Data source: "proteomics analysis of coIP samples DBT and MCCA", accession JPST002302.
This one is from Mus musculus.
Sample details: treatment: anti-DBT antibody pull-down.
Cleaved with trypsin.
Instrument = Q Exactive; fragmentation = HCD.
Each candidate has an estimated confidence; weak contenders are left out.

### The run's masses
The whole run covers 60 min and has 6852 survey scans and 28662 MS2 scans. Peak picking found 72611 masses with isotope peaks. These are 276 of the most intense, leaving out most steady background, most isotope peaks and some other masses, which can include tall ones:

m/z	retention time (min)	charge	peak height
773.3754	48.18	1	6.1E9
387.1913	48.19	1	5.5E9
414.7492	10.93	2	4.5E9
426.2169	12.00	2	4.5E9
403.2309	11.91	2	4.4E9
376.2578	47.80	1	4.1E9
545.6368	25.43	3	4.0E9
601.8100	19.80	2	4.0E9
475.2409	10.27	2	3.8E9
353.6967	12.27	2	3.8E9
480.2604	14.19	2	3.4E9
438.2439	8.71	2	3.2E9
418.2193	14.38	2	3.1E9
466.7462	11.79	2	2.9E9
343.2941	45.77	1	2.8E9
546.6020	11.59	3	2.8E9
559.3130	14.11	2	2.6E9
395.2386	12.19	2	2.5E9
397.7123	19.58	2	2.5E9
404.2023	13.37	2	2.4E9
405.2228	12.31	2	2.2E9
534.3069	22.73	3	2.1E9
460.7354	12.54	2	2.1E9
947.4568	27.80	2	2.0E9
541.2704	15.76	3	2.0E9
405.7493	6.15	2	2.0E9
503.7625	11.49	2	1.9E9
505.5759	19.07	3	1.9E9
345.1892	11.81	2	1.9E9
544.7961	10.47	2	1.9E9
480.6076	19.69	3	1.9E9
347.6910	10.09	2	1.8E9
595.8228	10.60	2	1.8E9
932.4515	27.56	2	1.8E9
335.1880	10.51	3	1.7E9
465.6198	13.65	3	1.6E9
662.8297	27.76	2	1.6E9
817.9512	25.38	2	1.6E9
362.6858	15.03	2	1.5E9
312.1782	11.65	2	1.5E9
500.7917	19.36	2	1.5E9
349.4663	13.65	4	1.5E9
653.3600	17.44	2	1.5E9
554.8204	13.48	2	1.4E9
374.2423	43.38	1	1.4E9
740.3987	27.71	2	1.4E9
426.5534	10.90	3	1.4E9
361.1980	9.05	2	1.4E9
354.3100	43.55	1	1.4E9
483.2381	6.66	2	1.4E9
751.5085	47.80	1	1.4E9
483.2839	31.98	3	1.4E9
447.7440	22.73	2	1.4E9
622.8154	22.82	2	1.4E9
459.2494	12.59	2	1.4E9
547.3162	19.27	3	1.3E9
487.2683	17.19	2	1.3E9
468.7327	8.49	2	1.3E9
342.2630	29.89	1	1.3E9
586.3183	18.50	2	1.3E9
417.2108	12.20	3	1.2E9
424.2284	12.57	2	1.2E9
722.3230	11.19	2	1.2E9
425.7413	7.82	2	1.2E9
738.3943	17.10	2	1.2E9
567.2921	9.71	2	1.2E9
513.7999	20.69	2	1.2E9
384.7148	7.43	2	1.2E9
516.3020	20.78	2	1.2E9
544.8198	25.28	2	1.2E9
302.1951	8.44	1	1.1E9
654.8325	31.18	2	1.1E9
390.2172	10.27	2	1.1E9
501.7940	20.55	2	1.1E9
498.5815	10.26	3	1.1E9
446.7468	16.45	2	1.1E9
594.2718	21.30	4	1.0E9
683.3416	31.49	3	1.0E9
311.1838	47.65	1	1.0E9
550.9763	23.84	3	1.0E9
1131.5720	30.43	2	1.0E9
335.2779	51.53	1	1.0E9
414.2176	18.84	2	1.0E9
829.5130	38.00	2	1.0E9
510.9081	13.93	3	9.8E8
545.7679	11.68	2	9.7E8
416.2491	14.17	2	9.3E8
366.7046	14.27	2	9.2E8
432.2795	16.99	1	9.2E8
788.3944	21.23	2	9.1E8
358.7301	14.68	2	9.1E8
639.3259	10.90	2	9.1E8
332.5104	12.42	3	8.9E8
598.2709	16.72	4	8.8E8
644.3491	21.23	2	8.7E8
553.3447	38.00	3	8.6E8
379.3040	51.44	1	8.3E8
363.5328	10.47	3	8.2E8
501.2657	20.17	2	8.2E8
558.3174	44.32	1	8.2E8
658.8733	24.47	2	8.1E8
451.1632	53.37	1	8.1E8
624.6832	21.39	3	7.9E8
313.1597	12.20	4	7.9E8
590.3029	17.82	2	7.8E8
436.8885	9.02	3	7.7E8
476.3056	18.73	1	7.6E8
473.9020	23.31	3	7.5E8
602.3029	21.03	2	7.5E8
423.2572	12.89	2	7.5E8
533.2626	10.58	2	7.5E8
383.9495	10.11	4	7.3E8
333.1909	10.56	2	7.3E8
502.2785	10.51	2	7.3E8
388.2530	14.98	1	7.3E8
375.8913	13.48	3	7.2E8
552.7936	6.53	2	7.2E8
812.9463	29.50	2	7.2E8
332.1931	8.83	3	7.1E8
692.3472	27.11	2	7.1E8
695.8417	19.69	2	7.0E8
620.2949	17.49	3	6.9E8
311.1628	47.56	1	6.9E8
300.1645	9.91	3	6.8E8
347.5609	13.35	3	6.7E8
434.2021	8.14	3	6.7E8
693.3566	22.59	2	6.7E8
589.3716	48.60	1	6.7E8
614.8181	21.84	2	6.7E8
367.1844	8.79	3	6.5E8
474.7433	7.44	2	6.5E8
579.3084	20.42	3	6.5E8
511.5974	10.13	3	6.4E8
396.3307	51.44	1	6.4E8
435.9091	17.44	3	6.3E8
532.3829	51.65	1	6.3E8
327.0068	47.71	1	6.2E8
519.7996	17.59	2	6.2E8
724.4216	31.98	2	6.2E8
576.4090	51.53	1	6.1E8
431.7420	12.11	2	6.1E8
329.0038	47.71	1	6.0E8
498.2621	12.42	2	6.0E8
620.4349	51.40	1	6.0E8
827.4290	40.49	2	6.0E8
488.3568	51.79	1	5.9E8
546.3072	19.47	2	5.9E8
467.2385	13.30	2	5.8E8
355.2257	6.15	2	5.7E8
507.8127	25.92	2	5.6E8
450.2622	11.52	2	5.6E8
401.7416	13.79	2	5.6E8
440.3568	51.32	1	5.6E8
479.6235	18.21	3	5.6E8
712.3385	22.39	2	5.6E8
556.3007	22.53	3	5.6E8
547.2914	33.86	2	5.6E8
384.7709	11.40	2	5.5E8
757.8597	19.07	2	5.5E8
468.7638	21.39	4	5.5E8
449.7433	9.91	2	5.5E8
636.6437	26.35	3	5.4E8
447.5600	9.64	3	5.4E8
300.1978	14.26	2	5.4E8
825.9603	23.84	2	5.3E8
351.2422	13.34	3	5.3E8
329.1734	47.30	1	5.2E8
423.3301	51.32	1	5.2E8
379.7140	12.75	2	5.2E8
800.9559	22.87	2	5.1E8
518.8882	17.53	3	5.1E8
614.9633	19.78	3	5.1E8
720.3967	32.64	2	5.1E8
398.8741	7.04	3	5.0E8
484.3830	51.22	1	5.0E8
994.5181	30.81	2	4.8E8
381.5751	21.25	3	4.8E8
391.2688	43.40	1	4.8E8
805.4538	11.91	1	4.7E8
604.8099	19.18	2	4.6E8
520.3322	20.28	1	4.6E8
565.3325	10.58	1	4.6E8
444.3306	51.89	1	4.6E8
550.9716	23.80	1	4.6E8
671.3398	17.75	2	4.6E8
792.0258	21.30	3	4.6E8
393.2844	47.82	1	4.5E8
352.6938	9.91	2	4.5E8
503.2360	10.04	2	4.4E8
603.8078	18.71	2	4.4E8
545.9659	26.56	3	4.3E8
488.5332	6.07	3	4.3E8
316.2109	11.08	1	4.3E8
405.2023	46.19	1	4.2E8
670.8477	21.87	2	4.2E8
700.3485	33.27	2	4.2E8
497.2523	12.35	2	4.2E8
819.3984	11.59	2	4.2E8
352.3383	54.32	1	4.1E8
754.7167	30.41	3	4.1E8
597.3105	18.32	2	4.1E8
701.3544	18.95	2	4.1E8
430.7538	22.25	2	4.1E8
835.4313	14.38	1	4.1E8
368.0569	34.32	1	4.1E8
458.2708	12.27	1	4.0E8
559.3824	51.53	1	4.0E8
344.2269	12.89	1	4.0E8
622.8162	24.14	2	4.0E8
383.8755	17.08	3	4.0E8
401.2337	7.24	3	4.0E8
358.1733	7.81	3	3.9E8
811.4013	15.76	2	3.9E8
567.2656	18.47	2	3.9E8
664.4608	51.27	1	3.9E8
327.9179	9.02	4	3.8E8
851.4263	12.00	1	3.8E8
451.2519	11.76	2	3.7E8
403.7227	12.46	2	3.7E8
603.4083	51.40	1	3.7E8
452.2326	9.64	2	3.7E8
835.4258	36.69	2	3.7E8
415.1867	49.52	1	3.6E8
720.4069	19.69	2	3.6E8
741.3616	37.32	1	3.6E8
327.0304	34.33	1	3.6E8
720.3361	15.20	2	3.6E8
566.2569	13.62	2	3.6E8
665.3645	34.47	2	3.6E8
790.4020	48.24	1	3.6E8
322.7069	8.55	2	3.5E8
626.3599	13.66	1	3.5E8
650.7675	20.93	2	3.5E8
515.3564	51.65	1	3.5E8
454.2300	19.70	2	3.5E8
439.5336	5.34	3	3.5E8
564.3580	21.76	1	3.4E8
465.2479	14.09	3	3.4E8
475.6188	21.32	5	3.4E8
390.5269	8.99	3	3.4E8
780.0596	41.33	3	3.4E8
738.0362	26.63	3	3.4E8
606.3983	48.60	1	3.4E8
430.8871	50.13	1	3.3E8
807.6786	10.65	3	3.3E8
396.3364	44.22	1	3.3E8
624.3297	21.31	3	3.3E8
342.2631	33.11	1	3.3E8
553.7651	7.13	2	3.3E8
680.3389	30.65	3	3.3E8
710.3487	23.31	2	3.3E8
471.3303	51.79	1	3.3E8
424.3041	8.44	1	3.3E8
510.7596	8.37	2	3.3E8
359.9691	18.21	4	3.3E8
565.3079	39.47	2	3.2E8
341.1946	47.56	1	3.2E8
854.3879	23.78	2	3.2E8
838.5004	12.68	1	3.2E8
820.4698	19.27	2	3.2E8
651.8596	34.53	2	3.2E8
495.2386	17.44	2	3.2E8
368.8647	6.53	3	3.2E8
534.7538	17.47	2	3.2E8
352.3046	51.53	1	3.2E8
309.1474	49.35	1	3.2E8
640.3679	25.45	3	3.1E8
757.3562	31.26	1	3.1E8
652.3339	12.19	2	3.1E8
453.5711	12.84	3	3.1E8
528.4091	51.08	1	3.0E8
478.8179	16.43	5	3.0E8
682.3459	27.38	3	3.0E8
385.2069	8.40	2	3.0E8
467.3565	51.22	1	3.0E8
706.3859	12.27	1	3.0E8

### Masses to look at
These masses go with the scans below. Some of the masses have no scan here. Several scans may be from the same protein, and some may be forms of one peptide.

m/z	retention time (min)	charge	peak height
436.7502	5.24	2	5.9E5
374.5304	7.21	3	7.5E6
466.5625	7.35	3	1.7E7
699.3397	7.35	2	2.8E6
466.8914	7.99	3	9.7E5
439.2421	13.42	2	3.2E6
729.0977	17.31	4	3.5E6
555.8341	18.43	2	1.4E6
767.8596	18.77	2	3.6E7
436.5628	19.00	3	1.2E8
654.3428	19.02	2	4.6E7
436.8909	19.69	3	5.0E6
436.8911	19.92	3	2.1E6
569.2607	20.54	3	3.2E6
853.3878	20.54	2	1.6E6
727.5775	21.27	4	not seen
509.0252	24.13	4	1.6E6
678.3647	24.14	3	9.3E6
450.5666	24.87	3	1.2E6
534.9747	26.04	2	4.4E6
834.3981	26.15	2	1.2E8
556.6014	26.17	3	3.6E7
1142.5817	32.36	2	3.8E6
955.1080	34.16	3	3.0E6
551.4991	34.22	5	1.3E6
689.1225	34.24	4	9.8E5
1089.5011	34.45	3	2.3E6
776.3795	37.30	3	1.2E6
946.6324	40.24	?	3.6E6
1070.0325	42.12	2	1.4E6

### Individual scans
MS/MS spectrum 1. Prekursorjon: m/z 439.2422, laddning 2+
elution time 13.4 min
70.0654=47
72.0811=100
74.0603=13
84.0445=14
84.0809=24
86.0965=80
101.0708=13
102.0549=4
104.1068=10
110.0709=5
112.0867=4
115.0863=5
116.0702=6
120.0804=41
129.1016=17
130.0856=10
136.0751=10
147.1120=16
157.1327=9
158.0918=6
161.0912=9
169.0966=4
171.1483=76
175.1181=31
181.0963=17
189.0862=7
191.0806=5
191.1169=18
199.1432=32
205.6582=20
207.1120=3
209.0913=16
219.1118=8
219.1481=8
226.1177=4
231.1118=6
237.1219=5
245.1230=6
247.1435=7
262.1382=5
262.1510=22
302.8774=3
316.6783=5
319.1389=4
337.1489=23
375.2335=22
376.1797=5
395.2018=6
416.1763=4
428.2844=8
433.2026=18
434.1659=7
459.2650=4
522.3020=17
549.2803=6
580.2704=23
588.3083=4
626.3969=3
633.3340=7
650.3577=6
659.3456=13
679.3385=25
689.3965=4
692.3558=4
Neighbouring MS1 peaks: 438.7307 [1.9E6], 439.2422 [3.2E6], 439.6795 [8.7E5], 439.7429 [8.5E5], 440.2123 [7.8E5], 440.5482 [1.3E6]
Ranked matches:
- VVVFGNDK [99%]
Fragment ions:
72.0811: immonium V
171.1483: a2
120.0804: immonium F
199.1432: b2
679.3385: y6
84.0809: immonium K-NH3
580.2704: y5
433.2026: y4
129.1016: y1-H2O
147.1120: y1
130.0856: y1-NH3
434.1659: internal FGND
376.1797: y3
262.1382: y2
319.1389: internal FGN
416.1763: y4-NH3

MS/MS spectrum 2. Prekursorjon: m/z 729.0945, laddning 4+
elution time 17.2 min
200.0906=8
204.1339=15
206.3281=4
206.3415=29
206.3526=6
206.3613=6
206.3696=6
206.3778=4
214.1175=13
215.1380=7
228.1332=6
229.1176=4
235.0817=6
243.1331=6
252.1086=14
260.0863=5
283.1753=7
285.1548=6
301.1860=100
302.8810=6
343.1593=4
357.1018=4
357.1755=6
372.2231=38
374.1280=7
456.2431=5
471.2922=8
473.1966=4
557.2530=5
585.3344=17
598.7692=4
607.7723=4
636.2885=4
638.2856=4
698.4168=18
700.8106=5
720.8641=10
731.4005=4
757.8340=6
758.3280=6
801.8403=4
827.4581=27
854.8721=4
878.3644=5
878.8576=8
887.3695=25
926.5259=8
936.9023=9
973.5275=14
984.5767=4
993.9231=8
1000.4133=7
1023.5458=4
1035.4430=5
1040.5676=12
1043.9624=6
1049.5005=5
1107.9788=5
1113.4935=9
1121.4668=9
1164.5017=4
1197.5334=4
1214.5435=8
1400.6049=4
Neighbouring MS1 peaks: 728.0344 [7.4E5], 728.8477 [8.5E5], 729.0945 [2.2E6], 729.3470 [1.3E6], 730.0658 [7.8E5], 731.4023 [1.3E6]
Ranked matches:
- NHKEEM(ox)SQLTGQ(deam)NSGDVNVEINVAPGK picked at isotope +1 [90%]
Fragment ions:
301.1860: y3
372.2231: y4
827.4581: y8
887.3695: b16++
698.4168: y7
585.3344: y6
204.1339: y2
252.1086: b2
214.1175: internal VN
1040.5676: y10
1113.4935: b9
936.9023: b17++
471.2922: y5
1214.5435: b10
993.9231: b18++
878.8576: b16-NH3++
926.5259: y9
283.1753: y3-H2O
215.1380: internal LT
374.1280: internal NSGD
1000.4133: b8
357.1755: internal EIN
285.1548: internal NVA
235.0817: b2-NH3
243.1331: internal EI
757.8340: b13++
228.1332: internal IN
1107.9788: b20++
260.0863: internal SGD
700.8106: b12++
1049.5005: b9-CH4SO
456.2431: internal NVEI
557.2530: b9++
878.3644: b16-H2O++
598.7692: b10-H2O++
343.1593: internal NVE
636.2885: b11++
1400.6049: b12
638.2856: b5
1023.5458: y10-NH3
229.1176: internal VE
607.7723: b10++

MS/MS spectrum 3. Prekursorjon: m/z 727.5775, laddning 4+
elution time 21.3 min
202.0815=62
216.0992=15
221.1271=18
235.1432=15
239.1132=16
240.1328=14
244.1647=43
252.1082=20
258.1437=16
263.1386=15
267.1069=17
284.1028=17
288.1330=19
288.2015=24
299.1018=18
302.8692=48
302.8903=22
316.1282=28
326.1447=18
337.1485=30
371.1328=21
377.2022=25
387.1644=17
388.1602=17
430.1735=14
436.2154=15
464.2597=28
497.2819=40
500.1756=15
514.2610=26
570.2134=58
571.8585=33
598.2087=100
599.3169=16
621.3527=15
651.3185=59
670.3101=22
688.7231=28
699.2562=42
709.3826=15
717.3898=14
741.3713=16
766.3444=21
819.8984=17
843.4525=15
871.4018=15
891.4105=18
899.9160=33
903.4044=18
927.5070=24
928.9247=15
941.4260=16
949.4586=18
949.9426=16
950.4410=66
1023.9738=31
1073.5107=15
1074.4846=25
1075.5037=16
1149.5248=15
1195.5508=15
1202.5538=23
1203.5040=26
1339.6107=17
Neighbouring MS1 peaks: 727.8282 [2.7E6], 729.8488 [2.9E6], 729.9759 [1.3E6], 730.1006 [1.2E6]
Ranked matches:
- SNWEAGNTFTC(cam)SVLHEGLHN(deam)HHTEK picked at isotope +1 [90%]
Fragment ions:
950.4410: y16++
202.0815: b2
651.3185: y5
899.9160: y15++
1023.9738: y17++
514.2610: y4
377.2022: y3
1202.5538: y10
670.3101: y11++
766.3444: y6
371.1328: b3-NH3
903.4044: y7
891.4105: y15-NH3++
1339.6107: y11
387.1644: internal WEA
819.8984: y14++
388.1602: b3
941.4260: y16-H2O++
258.1437: y2-H2O
1195.5508: y21++
500.1756: b4-NH3
1073.5107: y9
430.1735: internal NWE

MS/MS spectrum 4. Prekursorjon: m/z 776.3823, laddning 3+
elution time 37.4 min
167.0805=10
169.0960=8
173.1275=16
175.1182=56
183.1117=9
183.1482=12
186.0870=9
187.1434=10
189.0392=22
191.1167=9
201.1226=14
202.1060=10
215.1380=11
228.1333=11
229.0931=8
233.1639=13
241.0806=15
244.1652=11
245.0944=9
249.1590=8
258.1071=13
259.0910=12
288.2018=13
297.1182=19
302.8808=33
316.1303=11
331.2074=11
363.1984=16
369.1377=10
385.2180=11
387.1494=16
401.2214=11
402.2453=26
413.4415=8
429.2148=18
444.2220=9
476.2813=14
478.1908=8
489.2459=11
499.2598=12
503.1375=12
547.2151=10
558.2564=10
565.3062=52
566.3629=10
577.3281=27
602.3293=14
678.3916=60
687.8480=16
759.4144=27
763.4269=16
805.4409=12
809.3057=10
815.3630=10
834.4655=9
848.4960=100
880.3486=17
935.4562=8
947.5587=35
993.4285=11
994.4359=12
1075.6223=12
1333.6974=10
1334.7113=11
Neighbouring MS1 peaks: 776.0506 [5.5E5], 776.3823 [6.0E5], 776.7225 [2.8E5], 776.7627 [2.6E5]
Ranked matches:
- QGQ(deam)YSPM(ox)AIEEQVAVIYAGVR picked at isotope +1 [90%]
Fragment ions:
848.4960: y8
678.3916: y6
175.1182: y1
565.3062: y5
947.5587: y9
759.4144: y14++
402.2453: y4
297.1182: b3-H2O
429.2148: internal PM(ox)AI
880.3486: b8
387.1494: internal EEQ
241.0806: internal EE-H2O
258.1071: internal EQ
1075.6223: y10
259.0910: internal EE
994.4359: b9 iso1
993.4285: b9
316.1303: internal PM(ox)A
385.2180: y4-NH3
1334.7113: y12 iso1
228.1333: internal QV
331.2074: y3
558.2564: internal PM(ox)AIE
547.2151: b5-H2O
809.3057: b7
369.1377: internal EEQ-H2O
1333.6974: y12
245.0944: internal PM(ox)
186.0870: b2
478.1908: b4

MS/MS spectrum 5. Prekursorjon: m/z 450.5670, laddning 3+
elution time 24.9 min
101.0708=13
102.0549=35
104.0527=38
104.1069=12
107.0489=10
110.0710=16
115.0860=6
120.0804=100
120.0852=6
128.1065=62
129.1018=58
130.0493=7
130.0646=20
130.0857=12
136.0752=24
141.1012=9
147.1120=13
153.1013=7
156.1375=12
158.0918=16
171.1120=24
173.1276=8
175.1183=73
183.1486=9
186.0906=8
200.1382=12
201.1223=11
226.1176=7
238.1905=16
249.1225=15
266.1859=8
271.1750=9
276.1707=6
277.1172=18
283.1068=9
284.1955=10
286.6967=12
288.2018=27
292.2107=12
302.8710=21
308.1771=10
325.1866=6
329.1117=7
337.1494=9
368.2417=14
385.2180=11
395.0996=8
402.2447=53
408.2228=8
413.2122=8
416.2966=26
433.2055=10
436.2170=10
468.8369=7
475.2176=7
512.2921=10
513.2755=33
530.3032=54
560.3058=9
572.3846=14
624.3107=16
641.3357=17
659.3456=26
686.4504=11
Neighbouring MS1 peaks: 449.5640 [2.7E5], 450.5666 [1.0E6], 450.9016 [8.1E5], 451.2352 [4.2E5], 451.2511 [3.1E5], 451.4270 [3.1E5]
Ranked matches:
- IK(ac)FEMEQNLR [50%]
- (ac)-IKFEMEQNLR [50%]
Fragment ions under the best match:
120.0804: immonium F
175.1183: y1
530.3032: y4
402.2447: y3
104.0527: immonium M
102.0549: immonium E
513.2755: y4-NH3
288.2018: y2
659.3456: y5
277.1172: internal FE
641.3357: y5-H2O
158.0918: y1-NH3
249.1225: internal FE-CO
101.0708: immonium Q
385.2180: y3-NH3
284.1955: b2
512.2921: y4-H2O
271.1750: y2-NH3
560.3058: b4
266.1859: b2-H2O

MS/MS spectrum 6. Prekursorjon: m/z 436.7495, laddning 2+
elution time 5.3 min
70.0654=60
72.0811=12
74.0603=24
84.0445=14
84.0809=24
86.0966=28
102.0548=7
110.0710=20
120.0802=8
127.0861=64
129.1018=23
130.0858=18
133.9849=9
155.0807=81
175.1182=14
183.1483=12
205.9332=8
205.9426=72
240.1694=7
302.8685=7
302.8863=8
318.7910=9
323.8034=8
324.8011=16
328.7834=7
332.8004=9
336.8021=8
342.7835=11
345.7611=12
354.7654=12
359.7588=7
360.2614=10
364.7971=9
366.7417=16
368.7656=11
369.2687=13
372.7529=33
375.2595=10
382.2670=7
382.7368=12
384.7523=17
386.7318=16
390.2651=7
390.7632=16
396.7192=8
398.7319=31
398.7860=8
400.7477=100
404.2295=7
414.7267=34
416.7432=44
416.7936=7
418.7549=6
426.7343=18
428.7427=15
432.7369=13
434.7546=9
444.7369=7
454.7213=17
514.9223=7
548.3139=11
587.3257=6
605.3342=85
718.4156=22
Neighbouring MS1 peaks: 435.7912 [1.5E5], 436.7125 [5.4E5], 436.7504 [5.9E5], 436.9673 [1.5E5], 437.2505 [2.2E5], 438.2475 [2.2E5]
Ranked matches:
- GPIGSK(cam)TR [65%]
Fragment ions:
605.3342: y5
155.0807: b2
127.0861: a2
70.0654: immonium P
86.0966: immonium L/I
74.0603: immonium T
718.4156: y6
175.1182: y1
548.3139: y4
240.1694: a3
587.3257: y5-H2O

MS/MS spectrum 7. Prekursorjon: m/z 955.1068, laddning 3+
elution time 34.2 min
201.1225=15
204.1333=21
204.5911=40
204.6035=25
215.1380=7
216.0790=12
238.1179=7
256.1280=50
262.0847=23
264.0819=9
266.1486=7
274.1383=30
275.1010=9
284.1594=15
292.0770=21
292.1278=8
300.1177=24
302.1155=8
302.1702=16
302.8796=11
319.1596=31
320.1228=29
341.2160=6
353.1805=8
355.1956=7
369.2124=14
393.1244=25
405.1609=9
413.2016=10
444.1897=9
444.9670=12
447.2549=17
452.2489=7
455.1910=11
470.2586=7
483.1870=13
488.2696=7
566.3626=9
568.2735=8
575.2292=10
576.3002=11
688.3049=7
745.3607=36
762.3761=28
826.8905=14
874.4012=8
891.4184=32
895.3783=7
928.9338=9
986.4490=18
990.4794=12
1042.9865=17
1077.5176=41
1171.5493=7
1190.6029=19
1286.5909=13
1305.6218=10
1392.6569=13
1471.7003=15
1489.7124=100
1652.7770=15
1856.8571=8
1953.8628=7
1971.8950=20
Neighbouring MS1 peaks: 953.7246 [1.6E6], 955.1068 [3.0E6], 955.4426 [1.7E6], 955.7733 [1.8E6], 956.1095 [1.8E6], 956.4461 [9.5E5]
Ranked matches:
- SVSLTC(cam)MIN(deam)GFYPSDISVEWEKN(deam)GK [99%]
Fragment ions:
1489.7124: y13
256.1280: b3-H2O
1077.5176: y9
745.3607: y13++
891.4184: y7
319.1596: y3
274.1383: b3
320.1228: internal N(deam)GF
762.3761: y6
393.1244: internal TC(cam)M
300.1177: internal PSD
262.0847: internal TC(cam)
292.0770: internal C(cam)M
204.1333: y2
1971.8950: y17
1190.6029: y10
986.4490: y17++
447.2549: y4
1042.9865: y18++
302.1702: internal SLT
284.1594: internal SLT-H2O
201.1225: internal SL
1471.7003: y13-H2O
1652.7770: y14
826.8905: y14++
369.2124: b4-H2O
1286.5909: y22-H2O++
483.1870: internal N(deam)GFY
1392.6569: y12
990.4794: y8
576.3002: y5
1305.6218: y11
413.2016: internal PSDI
405.1609: internal C(cam)MI
264.0819: internal C(cam)M-CO
928.9338: y16++
1856.8571: y16
215.1380: internal LT
1953.8628: y17-H2O
488.2696: b5
470.2586: b5-H2O

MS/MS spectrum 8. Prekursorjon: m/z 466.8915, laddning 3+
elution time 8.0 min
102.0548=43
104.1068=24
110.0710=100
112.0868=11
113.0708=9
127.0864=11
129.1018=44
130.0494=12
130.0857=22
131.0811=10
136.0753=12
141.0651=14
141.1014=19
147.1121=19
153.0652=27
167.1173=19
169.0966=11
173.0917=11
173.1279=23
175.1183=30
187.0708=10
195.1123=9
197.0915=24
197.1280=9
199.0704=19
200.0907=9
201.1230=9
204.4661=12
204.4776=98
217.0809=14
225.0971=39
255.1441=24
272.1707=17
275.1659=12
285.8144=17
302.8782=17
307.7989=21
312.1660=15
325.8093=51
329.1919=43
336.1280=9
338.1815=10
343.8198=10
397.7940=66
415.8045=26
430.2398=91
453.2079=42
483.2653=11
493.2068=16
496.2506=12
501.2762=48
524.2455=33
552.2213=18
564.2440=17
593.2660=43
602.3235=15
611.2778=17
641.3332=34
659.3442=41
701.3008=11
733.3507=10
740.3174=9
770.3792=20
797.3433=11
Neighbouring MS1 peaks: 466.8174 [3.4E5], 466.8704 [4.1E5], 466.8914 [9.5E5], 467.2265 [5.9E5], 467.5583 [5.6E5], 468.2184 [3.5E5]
Ranked matches:
- HSLDASQ(deam)GTATGPR [98%]
Fragment ions:
110.0710: immonium H
430.2398: y4
501.2762: y5
329.1919: y3
593.2660: b6-H2O
453.2079: b4
659.3442: y7
225.0971: b2
641.3332: y7-H2O
524.2455: b5
175.1183: y1
255.1441: y2-NH3
173.1279: internal SL-CO
770.3792: y8-H2O
199.0704: internal SQ(deam)-H2O
611.2778: b6
564.2440: b12++
272.1707: y2
312.1660: y3-NH3
602.3235: y6
217.0809: internal SQ(deam)
496.2506: a5
112.0868: immonium R-NH3
483.2653: y5-H2O
173.0917: internal TA
797.3433: b8
338.1815: b3
187.0708: internal DA
201.1230: internal SL
740.3174: b7

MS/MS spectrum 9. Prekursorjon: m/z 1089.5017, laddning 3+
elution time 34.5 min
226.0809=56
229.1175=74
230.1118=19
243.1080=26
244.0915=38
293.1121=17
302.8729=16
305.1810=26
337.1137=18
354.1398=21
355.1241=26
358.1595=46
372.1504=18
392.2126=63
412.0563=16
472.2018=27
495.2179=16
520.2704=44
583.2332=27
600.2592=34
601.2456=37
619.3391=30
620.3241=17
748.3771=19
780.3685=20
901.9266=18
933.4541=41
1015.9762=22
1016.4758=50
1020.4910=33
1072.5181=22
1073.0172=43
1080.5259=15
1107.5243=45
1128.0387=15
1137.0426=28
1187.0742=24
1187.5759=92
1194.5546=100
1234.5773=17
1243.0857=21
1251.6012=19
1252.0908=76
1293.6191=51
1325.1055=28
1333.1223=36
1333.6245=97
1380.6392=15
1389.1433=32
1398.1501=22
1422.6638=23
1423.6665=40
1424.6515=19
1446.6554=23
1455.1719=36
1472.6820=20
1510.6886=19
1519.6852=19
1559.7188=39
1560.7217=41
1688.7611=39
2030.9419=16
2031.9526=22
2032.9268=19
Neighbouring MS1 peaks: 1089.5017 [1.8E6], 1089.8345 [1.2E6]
Ranked matches:
- DIENQYETQITQ(deam)IEHEVSSSGQEVQSSAK picked at isotope +1 [75%]
- DIENQ(deam)YETQITQ(deam)IEHEVSSSGQEVQSSAK [10%]
Fragment ions under the best match:
1194.5546: y12
1333.6245: y24++
1187.5759: y22++
1252.0908: y23++
229.1175: b2
392.2126: y4
226.0809: internal EN-H2O
1293.6191: y13
1016.4758: y19++
358.1595: b3
1107.5243: y11
520.2704: y5
1073.0172: y20++
933.4541: y9
1560.7217: y15 iso1
1423.6665: y14 iso1
1688.7611: y16
1559.7188: y15
244.0915: internal EN
600.2592: b5
1020.4910: y10
1389.1433: y25-NH3++
619.3391: y6
1137.0426: y21++
1325.1055: y24-NH3++
583.2332: b5-NH3
472.2018: b4
305.1810: y3
243.1080: internal NQ
1422.6638: y14
2031.9526: y19
1243.0857: y23-H2O++
354.1398: internal ENQ-H2O
780.3685: y15++
748.3771: y7
1510.6886: y27-NH3++
230.1118: internal TQ
372.1504: internal ENQ
293.1121: internal YE
495.2179: internal EHEV
1128.0387: y21-H2O++

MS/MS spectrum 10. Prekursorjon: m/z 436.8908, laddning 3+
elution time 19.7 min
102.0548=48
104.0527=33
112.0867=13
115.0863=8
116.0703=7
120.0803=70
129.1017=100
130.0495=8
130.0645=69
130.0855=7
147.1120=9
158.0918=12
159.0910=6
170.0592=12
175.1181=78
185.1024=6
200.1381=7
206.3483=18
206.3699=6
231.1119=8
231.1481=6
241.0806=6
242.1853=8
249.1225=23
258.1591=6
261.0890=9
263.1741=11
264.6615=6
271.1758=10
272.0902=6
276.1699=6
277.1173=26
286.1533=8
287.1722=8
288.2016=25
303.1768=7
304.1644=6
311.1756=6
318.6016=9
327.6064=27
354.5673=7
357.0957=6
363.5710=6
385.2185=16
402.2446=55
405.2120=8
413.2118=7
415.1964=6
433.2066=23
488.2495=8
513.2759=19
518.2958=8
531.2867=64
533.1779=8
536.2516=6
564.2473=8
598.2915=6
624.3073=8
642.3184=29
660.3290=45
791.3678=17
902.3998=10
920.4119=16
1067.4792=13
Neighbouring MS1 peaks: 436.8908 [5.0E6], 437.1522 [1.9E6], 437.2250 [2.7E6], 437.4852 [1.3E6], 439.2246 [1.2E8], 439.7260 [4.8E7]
Ranked matches:
- IKFEMEQ(deam)NLR [99%]
Fragment ions:
175.1181: y1
120.0803: immonium F
531.2867: y4
402.2446: y3
102.0548: immonium E
660.3290: y5
104.0527: immonium M
642.3184: y5-H2O
277.1173: internal FE
288.2016: y2
249.1225: internal FE-CO
513.2759: y4-H2O
791.3678: y6
920.4119: y7
385.2185: y3-NH3
1067.4792: y8
112.0867: immonium R-NH3
158.0918: y1-NH3
902.3998: y7-H2O
271.1758: y2-NH3
261.0890: internal EM
405.2120: internal KFE
242.1853: b2
518.2958: b4
598.2915: y9++
276.1699: internal KF
536.2516: internal KFEM

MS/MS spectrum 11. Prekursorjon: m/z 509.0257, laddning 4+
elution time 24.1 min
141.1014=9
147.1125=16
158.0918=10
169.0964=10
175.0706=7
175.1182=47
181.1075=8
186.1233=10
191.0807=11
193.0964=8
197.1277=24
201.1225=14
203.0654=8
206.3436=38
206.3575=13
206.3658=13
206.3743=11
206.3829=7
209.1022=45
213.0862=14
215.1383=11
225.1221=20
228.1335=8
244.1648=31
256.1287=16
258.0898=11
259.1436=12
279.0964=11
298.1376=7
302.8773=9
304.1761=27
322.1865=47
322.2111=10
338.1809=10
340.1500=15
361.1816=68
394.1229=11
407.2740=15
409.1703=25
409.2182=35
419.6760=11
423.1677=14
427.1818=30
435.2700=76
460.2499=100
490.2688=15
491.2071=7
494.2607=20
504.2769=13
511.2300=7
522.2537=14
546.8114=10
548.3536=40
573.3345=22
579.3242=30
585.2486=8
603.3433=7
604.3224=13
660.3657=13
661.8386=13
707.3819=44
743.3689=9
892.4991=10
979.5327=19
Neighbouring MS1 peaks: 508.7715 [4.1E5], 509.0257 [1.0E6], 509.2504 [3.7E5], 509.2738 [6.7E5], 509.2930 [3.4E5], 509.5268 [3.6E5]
Ranked matches:
- HALIIYDDLSK(cam)QAVAYR [90%]
Fragment ions:
435.2700: b4
322.1865: b3
175.1182: y1
209.1022: b2
707.3819: y6
548.3536: b5
409.2182: y3
579.3242: y5
304.1761: b3-H2O
979.5327: y8
490.2688: y8++
407.2740: a4
201.1225: internal LS
661.8386: y11++
604.3224: y10++
279.0964: internal YD
394.1229: internal YDD
546.8114: y9++
892.4991: y7
338.1809: y2
158.0918: y1-NH3
743.3689: y12++
181.1075: a2

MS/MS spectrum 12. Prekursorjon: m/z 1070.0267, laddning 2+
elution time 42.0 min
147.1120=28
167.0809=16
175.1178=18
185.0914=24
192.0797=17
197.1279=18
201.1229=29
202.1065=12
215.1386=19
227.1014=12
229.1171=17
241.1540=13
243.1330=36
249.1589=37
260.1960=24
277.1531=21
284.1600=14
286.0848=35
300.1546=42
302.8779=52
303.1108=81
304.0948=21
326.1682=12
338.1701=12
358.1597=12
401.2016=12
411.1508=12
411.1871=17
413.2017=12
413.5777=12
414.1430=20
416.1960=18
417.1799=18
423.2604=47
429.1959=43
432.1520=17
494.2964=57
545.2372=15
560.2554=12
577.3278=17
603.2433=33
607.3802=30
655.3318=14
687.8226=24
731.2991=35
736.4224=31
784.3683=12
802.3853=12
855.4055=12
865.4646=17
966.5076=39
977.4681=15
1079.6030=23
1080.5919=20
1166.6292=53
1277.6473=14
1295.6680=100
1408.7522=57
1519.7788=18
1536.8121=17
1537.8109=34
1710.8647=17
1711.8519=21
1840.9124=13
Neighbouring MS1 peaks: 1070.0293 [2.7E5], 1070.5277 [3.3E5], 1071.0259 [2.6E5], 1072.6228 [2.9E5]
Ranked matches:
- ADLEM(ox)QIENLTEELAYLK [75%]
Fragment ions:
494.2964: y4
423.2604: y3
429.1959: b4
300.1546: b3
966.5076: y8
736.4224: y6
607.3802: y5
147.1120: y1
260.1960: y2
1079.6030: y9
1710.8647: y14
865.4646: y7
411.1871: b4-H2O
401.2016: a4
358.1597: internal DLE

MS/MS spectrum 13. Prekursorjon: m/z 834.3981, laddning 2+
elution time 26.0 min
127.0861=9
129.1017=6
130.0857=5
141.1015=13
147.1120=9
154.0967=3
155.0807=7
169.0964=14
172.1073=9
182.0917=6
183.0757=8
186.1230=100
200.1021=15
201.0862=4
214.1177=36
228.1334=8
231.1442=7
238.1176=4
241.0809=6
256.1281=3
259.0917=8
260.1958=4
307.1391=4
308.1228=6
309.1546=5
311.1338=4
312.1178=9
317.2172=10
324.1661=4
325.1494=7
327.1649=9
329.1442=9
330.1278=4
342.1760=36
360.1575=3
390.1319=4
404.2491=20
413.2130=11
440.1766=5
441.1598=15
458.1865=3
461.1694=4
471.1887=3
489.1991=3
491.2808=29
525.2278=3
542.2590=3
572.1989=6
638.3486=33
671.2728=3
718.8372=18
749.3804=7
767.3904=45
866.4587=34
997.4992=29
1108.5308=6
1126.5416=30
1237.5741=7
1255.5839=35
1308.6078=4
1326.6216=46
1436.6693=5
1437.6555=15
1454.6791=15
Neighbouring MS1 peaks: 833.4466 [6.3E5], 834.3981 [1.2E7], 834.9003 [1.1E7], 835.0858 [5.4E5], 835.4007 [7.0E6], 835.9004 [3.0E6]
Ranked matches:
- NVQAEEMVEFSSGLK [99%]
Fragment ions:
186.1230: a2
1326.6216: y12
767.3904: y7
342.1760: b3
214.1177: b2
1255.5839: y11
866.4587: y8
638.3486: y6
1126.5416: y10
997.4992: y9
491.2808: y5
404.2491: y4
718.8372: y13-H2O++
1437.6555: y13-NH3
200.1021: internal QA
1454.6791: y13
413.2130: b4
317.2172: y3
329.1442: internal QAE
312.1178: internal AEE-H2O
147.1120: y1
172.1073: internal QA-CO
259.0917: internal EE
183.0757: internal AE-H2O
228.1334: internal VQ
325.1494: b3-NH3
1237.5741: y11-H2O
749.3804: y7-H2O
241.0809: internal EE-H2O
129.1017: y1-H2O
1108.5308: y10-H2O
1436.6693: y13-H2O
130.0857: y1-NH3
201.0862: internal AE
330.1278: internal AEE
311.1338: internal QAE-H2O
390.1319: internal EEM
324.1661: b3-H2O
1308.6078: y12-H2O
461.1694: internal AEEM
260.1958: y2
458.1865: internal QAEE
360.1575: internal EMV
542.2590: b5
489.1991: internal EEMV
525.2278: b5-NH3

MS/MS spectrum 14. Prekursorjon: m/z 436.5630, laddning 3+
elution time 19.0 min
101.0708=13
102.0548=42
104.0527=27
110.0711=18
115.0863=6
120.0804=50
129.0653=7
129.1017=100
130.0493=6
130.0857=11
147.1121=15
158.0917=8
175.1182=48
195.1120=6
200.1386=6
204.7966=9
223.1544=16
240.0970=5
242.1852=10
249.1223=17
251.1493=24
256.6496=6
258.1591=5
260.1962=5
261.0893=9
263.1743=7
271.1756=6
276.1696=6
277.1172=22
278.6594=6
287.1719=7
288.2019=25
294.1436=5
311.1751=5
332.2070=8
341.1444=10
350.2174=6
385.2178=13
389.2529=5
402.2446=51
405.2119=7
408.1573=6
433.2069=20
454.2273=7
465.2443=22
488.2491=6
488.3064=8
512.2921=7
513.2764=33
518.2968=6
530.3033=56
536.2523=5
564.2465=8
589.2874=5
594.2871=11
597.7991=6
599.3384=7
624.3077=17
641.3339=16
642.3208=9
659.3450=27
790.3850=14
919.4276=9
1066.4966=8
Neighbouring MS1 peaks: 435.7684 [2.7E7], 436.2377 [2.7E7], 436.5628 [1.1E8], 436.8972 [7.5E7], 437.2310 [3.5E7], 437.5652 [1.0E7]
Relative to scan 10, the neutral mass is about 0.98 Da lighter. The peaks in common include scan 10's b2, b4, y1, y2 and y3. Shifted by that mass: that scan's y4 to 530.3033, y5 to 659.3450, y6 to 790.3850, y7 to 919.4276, y8 to 1066.4966.
Ranked matches:
- IKFEMEQNLR [99%]
Fragment ions:
530.3033: y4
402.2446: y3
120.0804: immonium F
175.1182: y1
102.0548: immonium E
513.2764: y4-NH3
659.3450: y5
104.0527: immonium M
288.2019: y2
277.1172: internal FE
249.1223: internal FE-CO
641.3339: y5-H2O
790.3850: y6
385.2178: y3-NH3
101.0708: immonium Q
242.1852: b2
919.4276: y7
642.3208: y5-NH3
261.0893: internal EM
158.0917: y1-NH3
1066.4966: y8
405.2119: internal KFE
512.2921: y4-H2O
271.1756: y2-NH3
408.1573: internal FEM
518.2968: b4
597.7991: y9++
276.1696: internal KF
536.2523: internal KFEM
389.2529: b3
589.2874: y9-NH3++

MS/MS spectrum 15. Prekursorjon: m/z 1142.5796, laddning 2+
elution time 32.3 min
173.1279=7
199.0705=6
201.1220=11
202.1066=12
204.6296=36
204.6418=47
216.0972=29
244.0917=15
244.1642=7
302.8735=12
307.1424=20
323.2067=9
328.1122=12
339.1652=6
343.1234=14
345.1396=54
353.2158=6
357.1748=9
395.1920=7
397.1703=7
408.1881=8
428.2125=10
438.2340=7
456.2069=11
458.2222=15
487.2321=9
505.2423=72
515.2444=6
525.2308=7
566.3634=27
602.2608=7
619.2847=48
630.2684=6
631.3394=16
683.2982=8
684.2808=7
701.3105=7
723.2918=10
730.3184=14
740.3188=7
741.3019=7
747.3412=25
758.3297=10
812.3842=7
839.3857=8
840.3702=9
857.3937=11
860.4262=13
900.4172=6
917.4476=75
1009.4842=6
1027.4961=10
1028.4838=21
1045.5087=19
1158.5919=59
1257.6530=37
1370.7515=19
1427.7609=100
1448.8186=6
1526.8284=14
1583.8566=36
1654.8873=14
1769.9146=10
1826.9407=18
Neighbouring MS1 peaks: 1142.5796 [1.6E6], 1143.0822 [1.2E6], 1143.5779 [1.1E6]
Ranked matches: unknown

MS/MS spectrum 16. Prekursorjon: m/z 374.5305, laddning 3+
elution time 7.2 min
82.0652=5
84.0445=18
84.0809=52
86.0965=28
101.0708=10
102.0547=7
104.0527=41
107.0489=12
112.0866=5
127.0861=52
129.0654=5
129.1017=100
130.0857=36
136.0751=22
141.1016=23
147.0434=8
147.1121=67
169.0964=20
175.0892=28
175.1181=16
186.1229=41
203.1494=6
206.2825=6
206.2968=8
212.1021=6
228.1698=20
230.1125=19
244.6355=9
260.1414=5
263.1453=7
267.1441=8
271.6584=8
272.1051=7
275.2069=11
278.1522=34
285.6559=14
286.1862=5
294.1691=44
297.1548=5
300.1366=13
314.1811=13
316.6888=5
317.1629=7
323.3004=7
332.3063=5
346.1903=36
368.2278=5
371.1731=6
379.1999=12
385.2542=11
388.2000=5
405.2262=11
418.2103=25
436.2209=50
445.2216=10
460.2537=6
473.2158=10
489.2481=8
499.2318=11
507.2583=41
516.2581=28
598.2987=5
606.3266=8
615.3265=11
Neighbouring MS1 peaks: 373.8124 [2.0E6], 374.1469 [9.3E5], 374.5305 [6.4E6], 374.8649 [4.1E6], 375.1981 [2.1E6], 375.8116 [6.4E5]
Ranked matches:
- AMK(cam)QVAGTMK [90%]
Fragment ions:
129.1017: y1-H2O
147.1121: y1
84.0809: immonium K-NH3
436.2209: y4
104.0527: immonium M
507.2583: y5
130.0857: y1-NH3
278.1522: y2
516.2581: b4
175.0892: a2
418.2103: y4-H2O
230.1125: internal AGT
84.0445: immonium Q-NH3
379.1999: y3
615.3265: b5
499.2318: b4-NH3
101.0708: immonium Q
445.2216: internal MK(cam)Q
606.3266: y6
489.2481: y5-H2O
371.1731: b3-NH3
212.1021: internal AGT-H2O
460.2537: y8++
598.2987: b5-NH3
388.2000: b3
260.1414: y2-H2O

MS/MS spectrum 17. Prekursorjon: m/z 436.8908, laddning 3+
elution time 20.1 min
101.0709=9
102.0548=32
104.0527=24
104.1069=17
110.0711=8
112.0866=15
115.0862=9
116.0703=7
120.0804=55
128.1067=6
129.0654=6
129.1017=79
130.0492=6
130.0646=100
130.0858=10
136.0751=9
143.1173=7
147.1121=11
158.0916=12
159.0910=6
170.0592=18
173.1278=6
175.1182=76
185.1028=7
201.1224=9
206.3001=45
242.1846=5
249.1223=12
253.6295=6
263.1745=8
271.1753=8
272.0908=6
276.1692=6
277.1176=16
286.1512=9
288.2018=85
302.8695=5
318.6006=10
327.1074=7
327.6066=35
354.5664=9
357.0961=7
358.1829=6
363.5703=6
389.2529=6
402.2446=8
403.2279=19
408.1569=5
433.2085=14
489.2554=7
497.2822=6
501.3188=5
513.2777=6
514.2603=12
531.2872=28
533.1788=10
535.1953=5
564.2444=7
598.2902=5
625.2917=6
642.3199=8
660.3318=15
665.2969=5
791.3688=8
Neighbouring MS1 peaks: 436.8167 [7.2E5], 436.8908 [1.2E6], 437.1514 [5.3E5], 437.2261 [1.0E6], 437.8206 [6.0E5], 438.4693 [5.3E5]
The same precursor as scan 10 and at about the same time. A modification may sit on another residue here, which would move the fragments between the two sites. The peaks in common include that scan's b2, y1, y2, y4, y5, y6 and y9++.
Ranked matches:
- IKFEMEQN(deam)LR [95%]
Fragment ions:
288.2018: y2
175.1182: y1
120.0804: immonium F
102.0548: immonium E
531.2872: y4
104.0527: immonium M
403.2279: y3
660.3318: y5
112.0866: immonium R-NH3
514.2603: y4-NH3
158.0916: y1-NH3
101.0709: immonium Q
271.1753: y2-NH3
642.3199: y5-H2O
791.3688: y6
389.2529: b3
513.2777: y4-H2O
598.2902: y9++
408.1569: internal FEM
242.1846: b2

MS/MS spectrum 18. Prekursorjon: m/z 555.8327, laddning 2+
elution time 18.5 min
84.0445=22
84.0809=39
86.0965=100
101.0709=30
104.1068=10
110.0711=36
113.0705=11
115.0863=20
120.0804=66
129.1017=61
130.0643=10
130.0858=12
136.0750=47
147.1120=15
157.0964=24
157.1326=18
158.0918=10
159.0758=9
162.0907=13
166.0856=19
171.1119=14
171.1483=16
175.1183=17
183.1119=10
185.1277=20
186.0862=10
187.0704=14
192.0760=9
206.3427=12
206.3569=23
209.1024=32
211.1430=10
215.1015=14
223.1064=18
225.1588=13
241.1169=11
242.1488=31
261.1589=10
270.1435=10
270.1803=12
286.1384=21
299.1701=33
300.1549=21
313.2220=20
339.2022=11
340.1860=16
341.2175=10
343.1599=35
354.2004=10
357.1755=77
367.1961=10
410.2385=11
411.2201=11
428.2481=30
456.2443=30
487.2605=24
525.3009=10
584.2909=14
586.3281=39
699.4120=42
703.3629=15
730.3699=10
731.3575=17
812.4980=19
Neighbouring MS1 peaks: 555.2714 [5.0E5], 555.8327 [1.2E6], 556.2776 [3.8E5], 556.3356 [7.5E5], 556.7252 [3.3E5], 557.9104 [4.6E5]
Ranked matches:
- LGQLLVSQPR [99%]
Fragment ions:
86.0965: immonium L/I
699.4120: y6
586.3281: y5
299.1701: b3
101.0709: immonium Q
428.2481: internal LVSQ
487.2605: y4
84.0445: immonium Q-NH3
812.4980: y7
175.1183: y1
171.1119: b2
158.0918: y1-NH3

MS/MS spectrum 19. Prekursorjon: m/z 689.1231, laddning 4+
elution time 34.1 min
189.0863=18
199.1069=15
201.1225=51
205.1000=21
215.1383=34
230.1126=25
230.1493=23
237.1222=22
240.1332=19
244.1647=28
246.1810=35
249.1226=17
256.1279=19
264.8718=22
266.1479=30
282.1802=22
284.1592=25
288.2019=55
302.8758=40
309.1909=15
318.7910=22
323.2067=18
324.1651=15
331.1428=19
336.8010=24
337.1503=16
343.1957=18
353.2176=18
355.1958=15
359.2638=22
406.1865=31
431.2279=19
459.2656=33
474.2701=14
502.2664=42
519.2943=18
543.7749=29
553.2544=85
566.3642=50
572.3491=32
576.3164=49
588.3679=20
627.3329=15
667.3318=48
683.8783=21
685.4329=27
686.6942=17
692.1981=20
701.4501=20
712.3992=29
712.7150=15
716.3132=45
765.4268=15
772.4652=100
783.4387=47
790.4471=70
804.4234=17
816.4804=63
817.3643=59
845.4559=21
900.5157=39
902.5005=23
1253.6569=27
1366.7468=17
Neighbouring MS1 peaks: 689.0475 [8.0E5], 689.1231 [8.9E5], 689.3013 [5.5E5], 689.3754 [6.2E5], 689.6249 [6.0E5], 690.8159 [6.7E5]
Ranked matches:
- ITKFENAFLSHVISQ(deam)HQSLLGNIR [95%]
Fragment ions:
772.4652: y7
288.2019: y2
900.5157: y8
215.1383: b2
459.2656: y4
572.3491: y5
685.4329: y6
1253.6569: y11
845.4559: y15++
683.8783: y12++
519.2943: y9++
804.4234: b7
1366.7468: y12
324.1651: internal SHV
627.3329: y11++

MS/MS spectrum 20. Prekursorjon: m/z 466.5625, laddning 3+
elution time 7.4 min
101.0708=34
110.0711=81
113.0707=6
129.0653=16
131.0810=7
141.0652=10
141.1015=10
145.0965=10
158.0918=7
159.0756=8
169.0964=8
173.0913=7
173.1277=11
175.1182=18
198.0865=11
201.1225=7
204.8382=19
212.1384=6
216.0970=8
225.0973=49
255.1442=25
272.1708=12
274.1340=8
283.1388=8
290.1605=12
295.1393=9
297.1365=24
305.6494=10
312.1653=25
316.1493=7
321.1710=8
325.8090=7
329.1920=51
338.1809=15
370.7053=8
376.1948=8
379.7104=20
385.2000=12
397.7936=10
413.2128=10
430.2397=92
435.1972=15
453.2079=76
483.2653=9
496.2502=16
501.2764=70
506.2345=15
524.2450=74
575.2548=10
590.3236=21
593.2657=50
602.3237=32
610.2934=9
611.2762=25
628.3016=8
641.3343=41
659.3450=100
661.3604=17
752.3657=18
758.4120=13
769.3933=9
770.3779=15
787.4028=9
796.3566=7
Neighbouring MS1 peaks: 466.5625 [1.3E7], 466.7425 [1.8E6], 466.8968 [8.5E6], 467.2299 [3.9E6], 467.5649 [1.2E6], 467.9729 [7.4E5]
Relative to scan 8, the neutral mass is about 0.99 Da lighter. Shared peaks include scan 8's b6, y1, y2, y3, y4, y5, y6 and y7. Moved by the same mass: scan 8's b8 to 796.3566.
Ranked matches:
- HSLDASQGTATGPR [99%]
Fragment ions:
659.3450: y7
430.2397: y4
110.0711: immonium H
453.2079: b4
524.2450: b5
501.2764: y5
329.1920: y3
593.2657: b6-H2O
225.0973: b2
641.3343: y7-H2O
101.0708: immonium Q
602.3237: y6
255.1442: y2-NH3
312.1653: y3-NH3
611.2762: b6
297.1365: b6-H2O++
175.1182: y1
496.2502: a5
435.1972: b4-H2O
770.3779: y8-NH3
506.2345: b5-H2O
338.1809: b3
385.2000: y8-H2O++
272.1708: y2
173.1277: internal SL-CO
198.0865: internal SQ-H2O
413.2128: y4-NH3
145.0965: internal TA-CO
141.0652: internal AS-H2O
769.3933: y8-H2O
787.4028: y8
483.2653: y5-H2O
159.0756: internal AS
321.1710: y7-H2O++
216.0970: internal SQ
158.0918: y1-NH3
131.0810: internal AS-CO
173.0913: internal TA
201.1225: internal SL
316.1493: internal SLD
796.3566: b8

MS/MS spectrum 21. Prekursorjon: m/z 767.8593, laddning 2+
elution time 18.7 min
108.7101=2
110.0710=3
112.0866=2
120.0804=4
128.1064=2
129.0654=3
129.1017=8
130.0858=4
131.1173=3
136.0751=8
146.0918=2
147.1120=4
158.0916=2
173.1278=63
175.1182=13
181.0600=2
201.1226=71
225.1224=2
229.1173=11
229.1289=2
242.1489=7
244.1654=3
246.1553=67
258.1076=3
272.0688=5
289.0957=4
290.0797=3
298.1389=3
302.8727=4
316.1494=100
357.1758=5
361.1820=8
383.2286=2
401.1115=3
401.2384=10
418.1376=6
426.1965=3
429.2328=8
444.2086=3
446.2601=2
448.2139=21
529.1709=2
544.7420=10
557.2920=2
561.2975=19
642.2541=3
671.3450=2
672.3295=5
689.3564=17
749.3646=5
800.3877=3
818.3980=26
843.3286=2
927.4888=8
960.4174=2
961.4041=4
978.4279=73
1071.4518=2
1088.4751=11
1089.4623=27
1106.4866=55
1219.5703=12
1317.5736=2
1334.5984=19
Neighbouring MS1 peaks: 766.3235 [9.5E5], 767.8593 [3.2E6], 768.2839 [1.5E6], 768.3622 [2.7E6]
Ranked matches:
- SLDIQC(cam)EQLSDAR [99%]
Fragment ions:
316.1494: b3
978.4279: y8
201.1226: b2
246.1553: y2
173.1278: a2
1106.4866: y9
1089.4623: y9-NH3
818.3980: y7
448.2139: y4
1334.5984: y11
561.2975: y5
689.3564: y6
175.1182: y1
1219.5703: y10
229.1173: internal LD
1088.4751: y9-H2O
401.2384: a4
544.7420: y9-H2O++
429.2328: b4
361.1820: y3
242.1489: internal IQ
418.1376: internal QC(cam)E
357.1758: internal DIQ
672.3295: y6-NH3
272.0688: internal C(cam)E-H2O
961.4041: y8-NH3
289.0957: internal QC(cam)
298.1389: b3-H2O
800.3877: y7-H2O
444.2086: internal QLSD
258.1076: internal EQ
290.0797: internal C(cam)E
960.4174: y8-H2O
1317.5736: y11-NH3
229.1289: y2-NH3
557.2920: b5
112.0866: immonium R-NH3
671.3450: y6-H2O
158.0916: y1-NH3

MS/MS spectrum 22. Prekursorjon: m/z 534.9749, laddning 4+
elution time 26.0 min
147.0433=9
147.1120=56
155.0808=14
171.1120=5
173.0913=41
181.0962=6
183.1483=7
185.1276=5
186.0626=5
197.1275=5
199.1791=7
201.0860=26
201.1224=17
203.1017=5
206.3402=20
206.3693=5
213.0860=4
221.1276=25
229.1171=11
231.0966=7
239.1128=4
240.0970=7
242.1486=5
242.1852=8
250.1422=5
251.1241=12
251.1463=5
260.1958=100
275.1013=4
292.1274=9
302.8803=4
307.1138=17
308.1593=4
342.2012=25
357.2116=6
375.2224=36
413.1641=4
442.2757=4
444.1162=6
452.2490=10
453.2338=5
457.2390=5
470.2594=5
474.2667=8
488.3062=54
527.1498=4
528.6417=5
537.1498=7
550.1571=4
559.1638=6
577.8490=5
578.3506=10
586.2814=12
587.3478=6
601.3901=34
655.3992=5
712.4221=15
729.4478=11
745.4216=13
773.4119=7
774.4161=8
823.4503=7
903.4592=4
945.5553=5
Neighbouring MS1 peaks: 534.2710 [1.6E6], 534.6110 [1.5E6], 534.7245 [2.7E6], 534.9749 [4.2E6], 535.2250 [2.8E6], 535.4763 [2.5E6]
Ranked matches: none found

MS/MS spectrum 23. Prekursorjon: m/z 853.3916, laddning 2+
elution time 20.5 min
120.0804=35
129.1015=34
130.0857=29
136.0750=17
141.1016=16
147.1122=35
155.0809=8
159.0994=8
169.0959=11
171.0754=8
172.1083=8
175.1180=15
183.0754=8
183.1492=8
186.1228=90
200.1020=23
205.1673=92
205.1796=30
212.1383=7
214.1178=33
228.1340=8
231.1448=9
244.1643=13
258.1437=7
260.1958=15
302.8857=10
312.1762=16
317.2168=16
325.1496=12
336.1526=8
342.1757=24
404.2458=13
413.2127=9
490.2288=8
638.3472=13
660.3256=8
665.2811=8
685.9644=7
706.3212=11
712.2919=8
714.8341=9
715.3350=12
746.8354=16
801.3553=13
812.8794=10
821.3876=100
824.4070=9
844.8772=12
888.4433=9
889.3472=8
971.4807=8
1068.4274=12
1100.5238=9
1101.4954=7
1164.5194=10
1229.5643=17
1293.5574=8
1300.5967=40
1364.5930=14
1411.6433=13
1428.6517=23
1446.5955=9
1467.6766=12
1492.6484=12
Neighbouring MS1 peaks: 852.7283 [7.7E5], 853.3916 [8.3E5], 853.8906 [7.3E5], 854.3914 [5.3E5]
Compared with scan 13, the neutral mass is about 37.99 Da heavier. Shared peaks include that scan's b2, b3, b4, y1, y2, y3, y4 and y6. Shifted by that mass: scan 13's y10 to 1164.5194, y11 to 1293.5574, y12 to 1364.5930, y13 to 1492.6484.
Ranked matches:
- NVQAEEM(ox)VEFSSGLK and a sodium ion in place of a proton (+21.982 Da), position not fixed by the fragments [90%]
Fragment ions:
821.3876: precursor-CH4SO++
186.1228: a2
1300.5967: y12-CH4SO
120.0804: immonium F
147.1122: y1
129.1015: y1-H2O
214.1178: b2
130.0857: y1-NH3
342.1757: b3
1428.6517: y13-CH4SO
1229.5643: y11-CH4SO
317.2168: y3
746.8354: y13++
260.1958: y2
1364.5930: y12
638.3472: y6
404.2458: y4
844.8772: precursor-NH3++
715.3350: y13-CH4SO++ iso1
1492.6484: y13
325.1496: b3-NH3
1068.4274: b9
1164.5194: y10
714.8341: y13-CH4SO++
413.2127: b4
1100.5238: y10-CH4SO
888.4433: y8
971.4807: y9-CH4SO
1293.5574: y11
258.1437: internal SGL

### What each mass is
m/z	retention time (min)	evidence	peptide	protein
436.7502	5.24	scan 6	GPIGSK(cam)TR (uncertain)	Atp5f1a, if the peptide is right
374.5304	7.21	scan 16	AMK(cam)QVAGTMK	Atp5f1a
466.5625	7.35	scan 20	HSLDASQGTATGPR	Pdhx
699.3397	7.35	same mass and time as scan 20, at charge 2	HSLDASQGTATGPR	Pdhx
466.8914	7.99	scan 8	HSLDASQ(deam)GTATGPR	Pdhx
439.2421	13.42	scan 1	VVVFGNDK	Atp5f1a
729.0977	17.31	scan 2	NHKEEM(ox)SQLTGQ(deam)NSGDVNVEINVAPGK picked at isotope +1	KRT9 of Homo sapiens (or a close relative), a contaminant
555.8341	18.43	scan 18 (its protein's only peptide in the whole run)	LGQLLVSQPR	Fastk (rests on one peptide)
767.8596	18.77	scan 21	SLDIQC(cam)EQLSDAR	Rnh1
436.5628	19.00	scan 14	IKFEMEQNLR	KRT9 of Homo sapiens (or a close relative), a contaminant
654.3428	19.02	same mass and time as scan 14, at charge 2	IKFEMEQNLR	KRT9 of Homo sapiens (or a close relative), a contaminant
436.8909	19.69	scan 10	IKFEMEQ(deam)NLR	KRT9 of Homo sapiens (or a close relative), a contaminant
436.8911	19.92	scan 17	IKFEMEQN(deam)LR	KRT9 of Homo sapiens (or a close relative), a contaminant
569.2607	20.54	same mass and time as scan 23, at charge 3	NVQAEEM(ox)VEFSSGLK with a sodium ion in place of a proton (+21.982 Da); the site is not settled	Atp5f1a
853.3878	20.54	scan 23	NVQAEEM(ox)VEFSSGLK plus a sodium ion in place of a proton (+21.982 Da), site not determined	Atp5f1a
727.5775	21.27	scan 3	SNWEAGNTFTC(cam)SVLHEGLHN(deam)HHTEK picked at isotope +1	Igh
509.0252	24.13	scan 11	HALIIYDDLSK(cam)QAVAYR	Atp5f1a
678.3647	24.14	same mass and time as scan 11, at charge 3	HALIIYDDLSK(cam)QAVAYR	Atp5f1a
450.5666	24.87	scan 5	IK(ac)FEMEQNLR (site uncertain)	KRT9 of Homo sapiens (or a close relative), a contaminant
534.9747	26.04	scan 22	not assigned	-
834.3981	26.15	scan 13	NVQAEEMVEFSSGLK	Atp5f1a
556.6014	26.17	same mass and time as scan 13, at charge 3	NVQAEEMVEFSSGLK	Atp5f1a
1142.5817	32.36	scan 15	not assigned	-
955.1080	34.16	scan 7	SVSLTC(cam)MIN(deam)GFYPSDISVEWEKN(deam)GK	-
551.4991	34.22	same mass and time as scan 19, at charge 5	ITKFENAFLSHVISQ(deam)HQSLLGNIR	Atp5f1a
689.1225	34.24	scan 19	ITKFENAFLSHVISQ(deam)HQSLLGNIR	Atp5f1a
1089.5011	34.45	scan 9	DIENQYETQITQ(deam)IEHEVSSSGQEVQSSAK picked at isotope +1 (uncertain)	KRT9 of Homo sapiens (or a close relative), a contaminant
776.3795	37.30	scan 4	QGQ(deam)YSPM(ox)AIEEQVAVIYAGVR picked at isotope +1	Atp5f1a
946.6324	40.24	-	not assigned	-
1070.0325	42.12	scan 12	ADLEM(ox)QIENLTEELAYLK (uncertain)	-

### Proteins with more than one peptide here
- Scans 1, 4, 11, 13, 16, 19 and 23: 6 peptides of ATP synthase F(1) complex subunit alpha, mitochondrial (Atp5f1a, Q03265). These scans cover residues 89-103, 116-123, 306-322, 425-434, 473-493 and 504-527 of its 553 residues. Scan 6 may belong here too.
- Scans 2, 5, 9, 10, 14 and 17: 3 peptides of Keratin, type I cytoskeletal 9 (KRT9, P35527, Homo sapiens), a common contaminant. These scans cover residues 241-250, 291-317 and 340-368 of its 623 residues.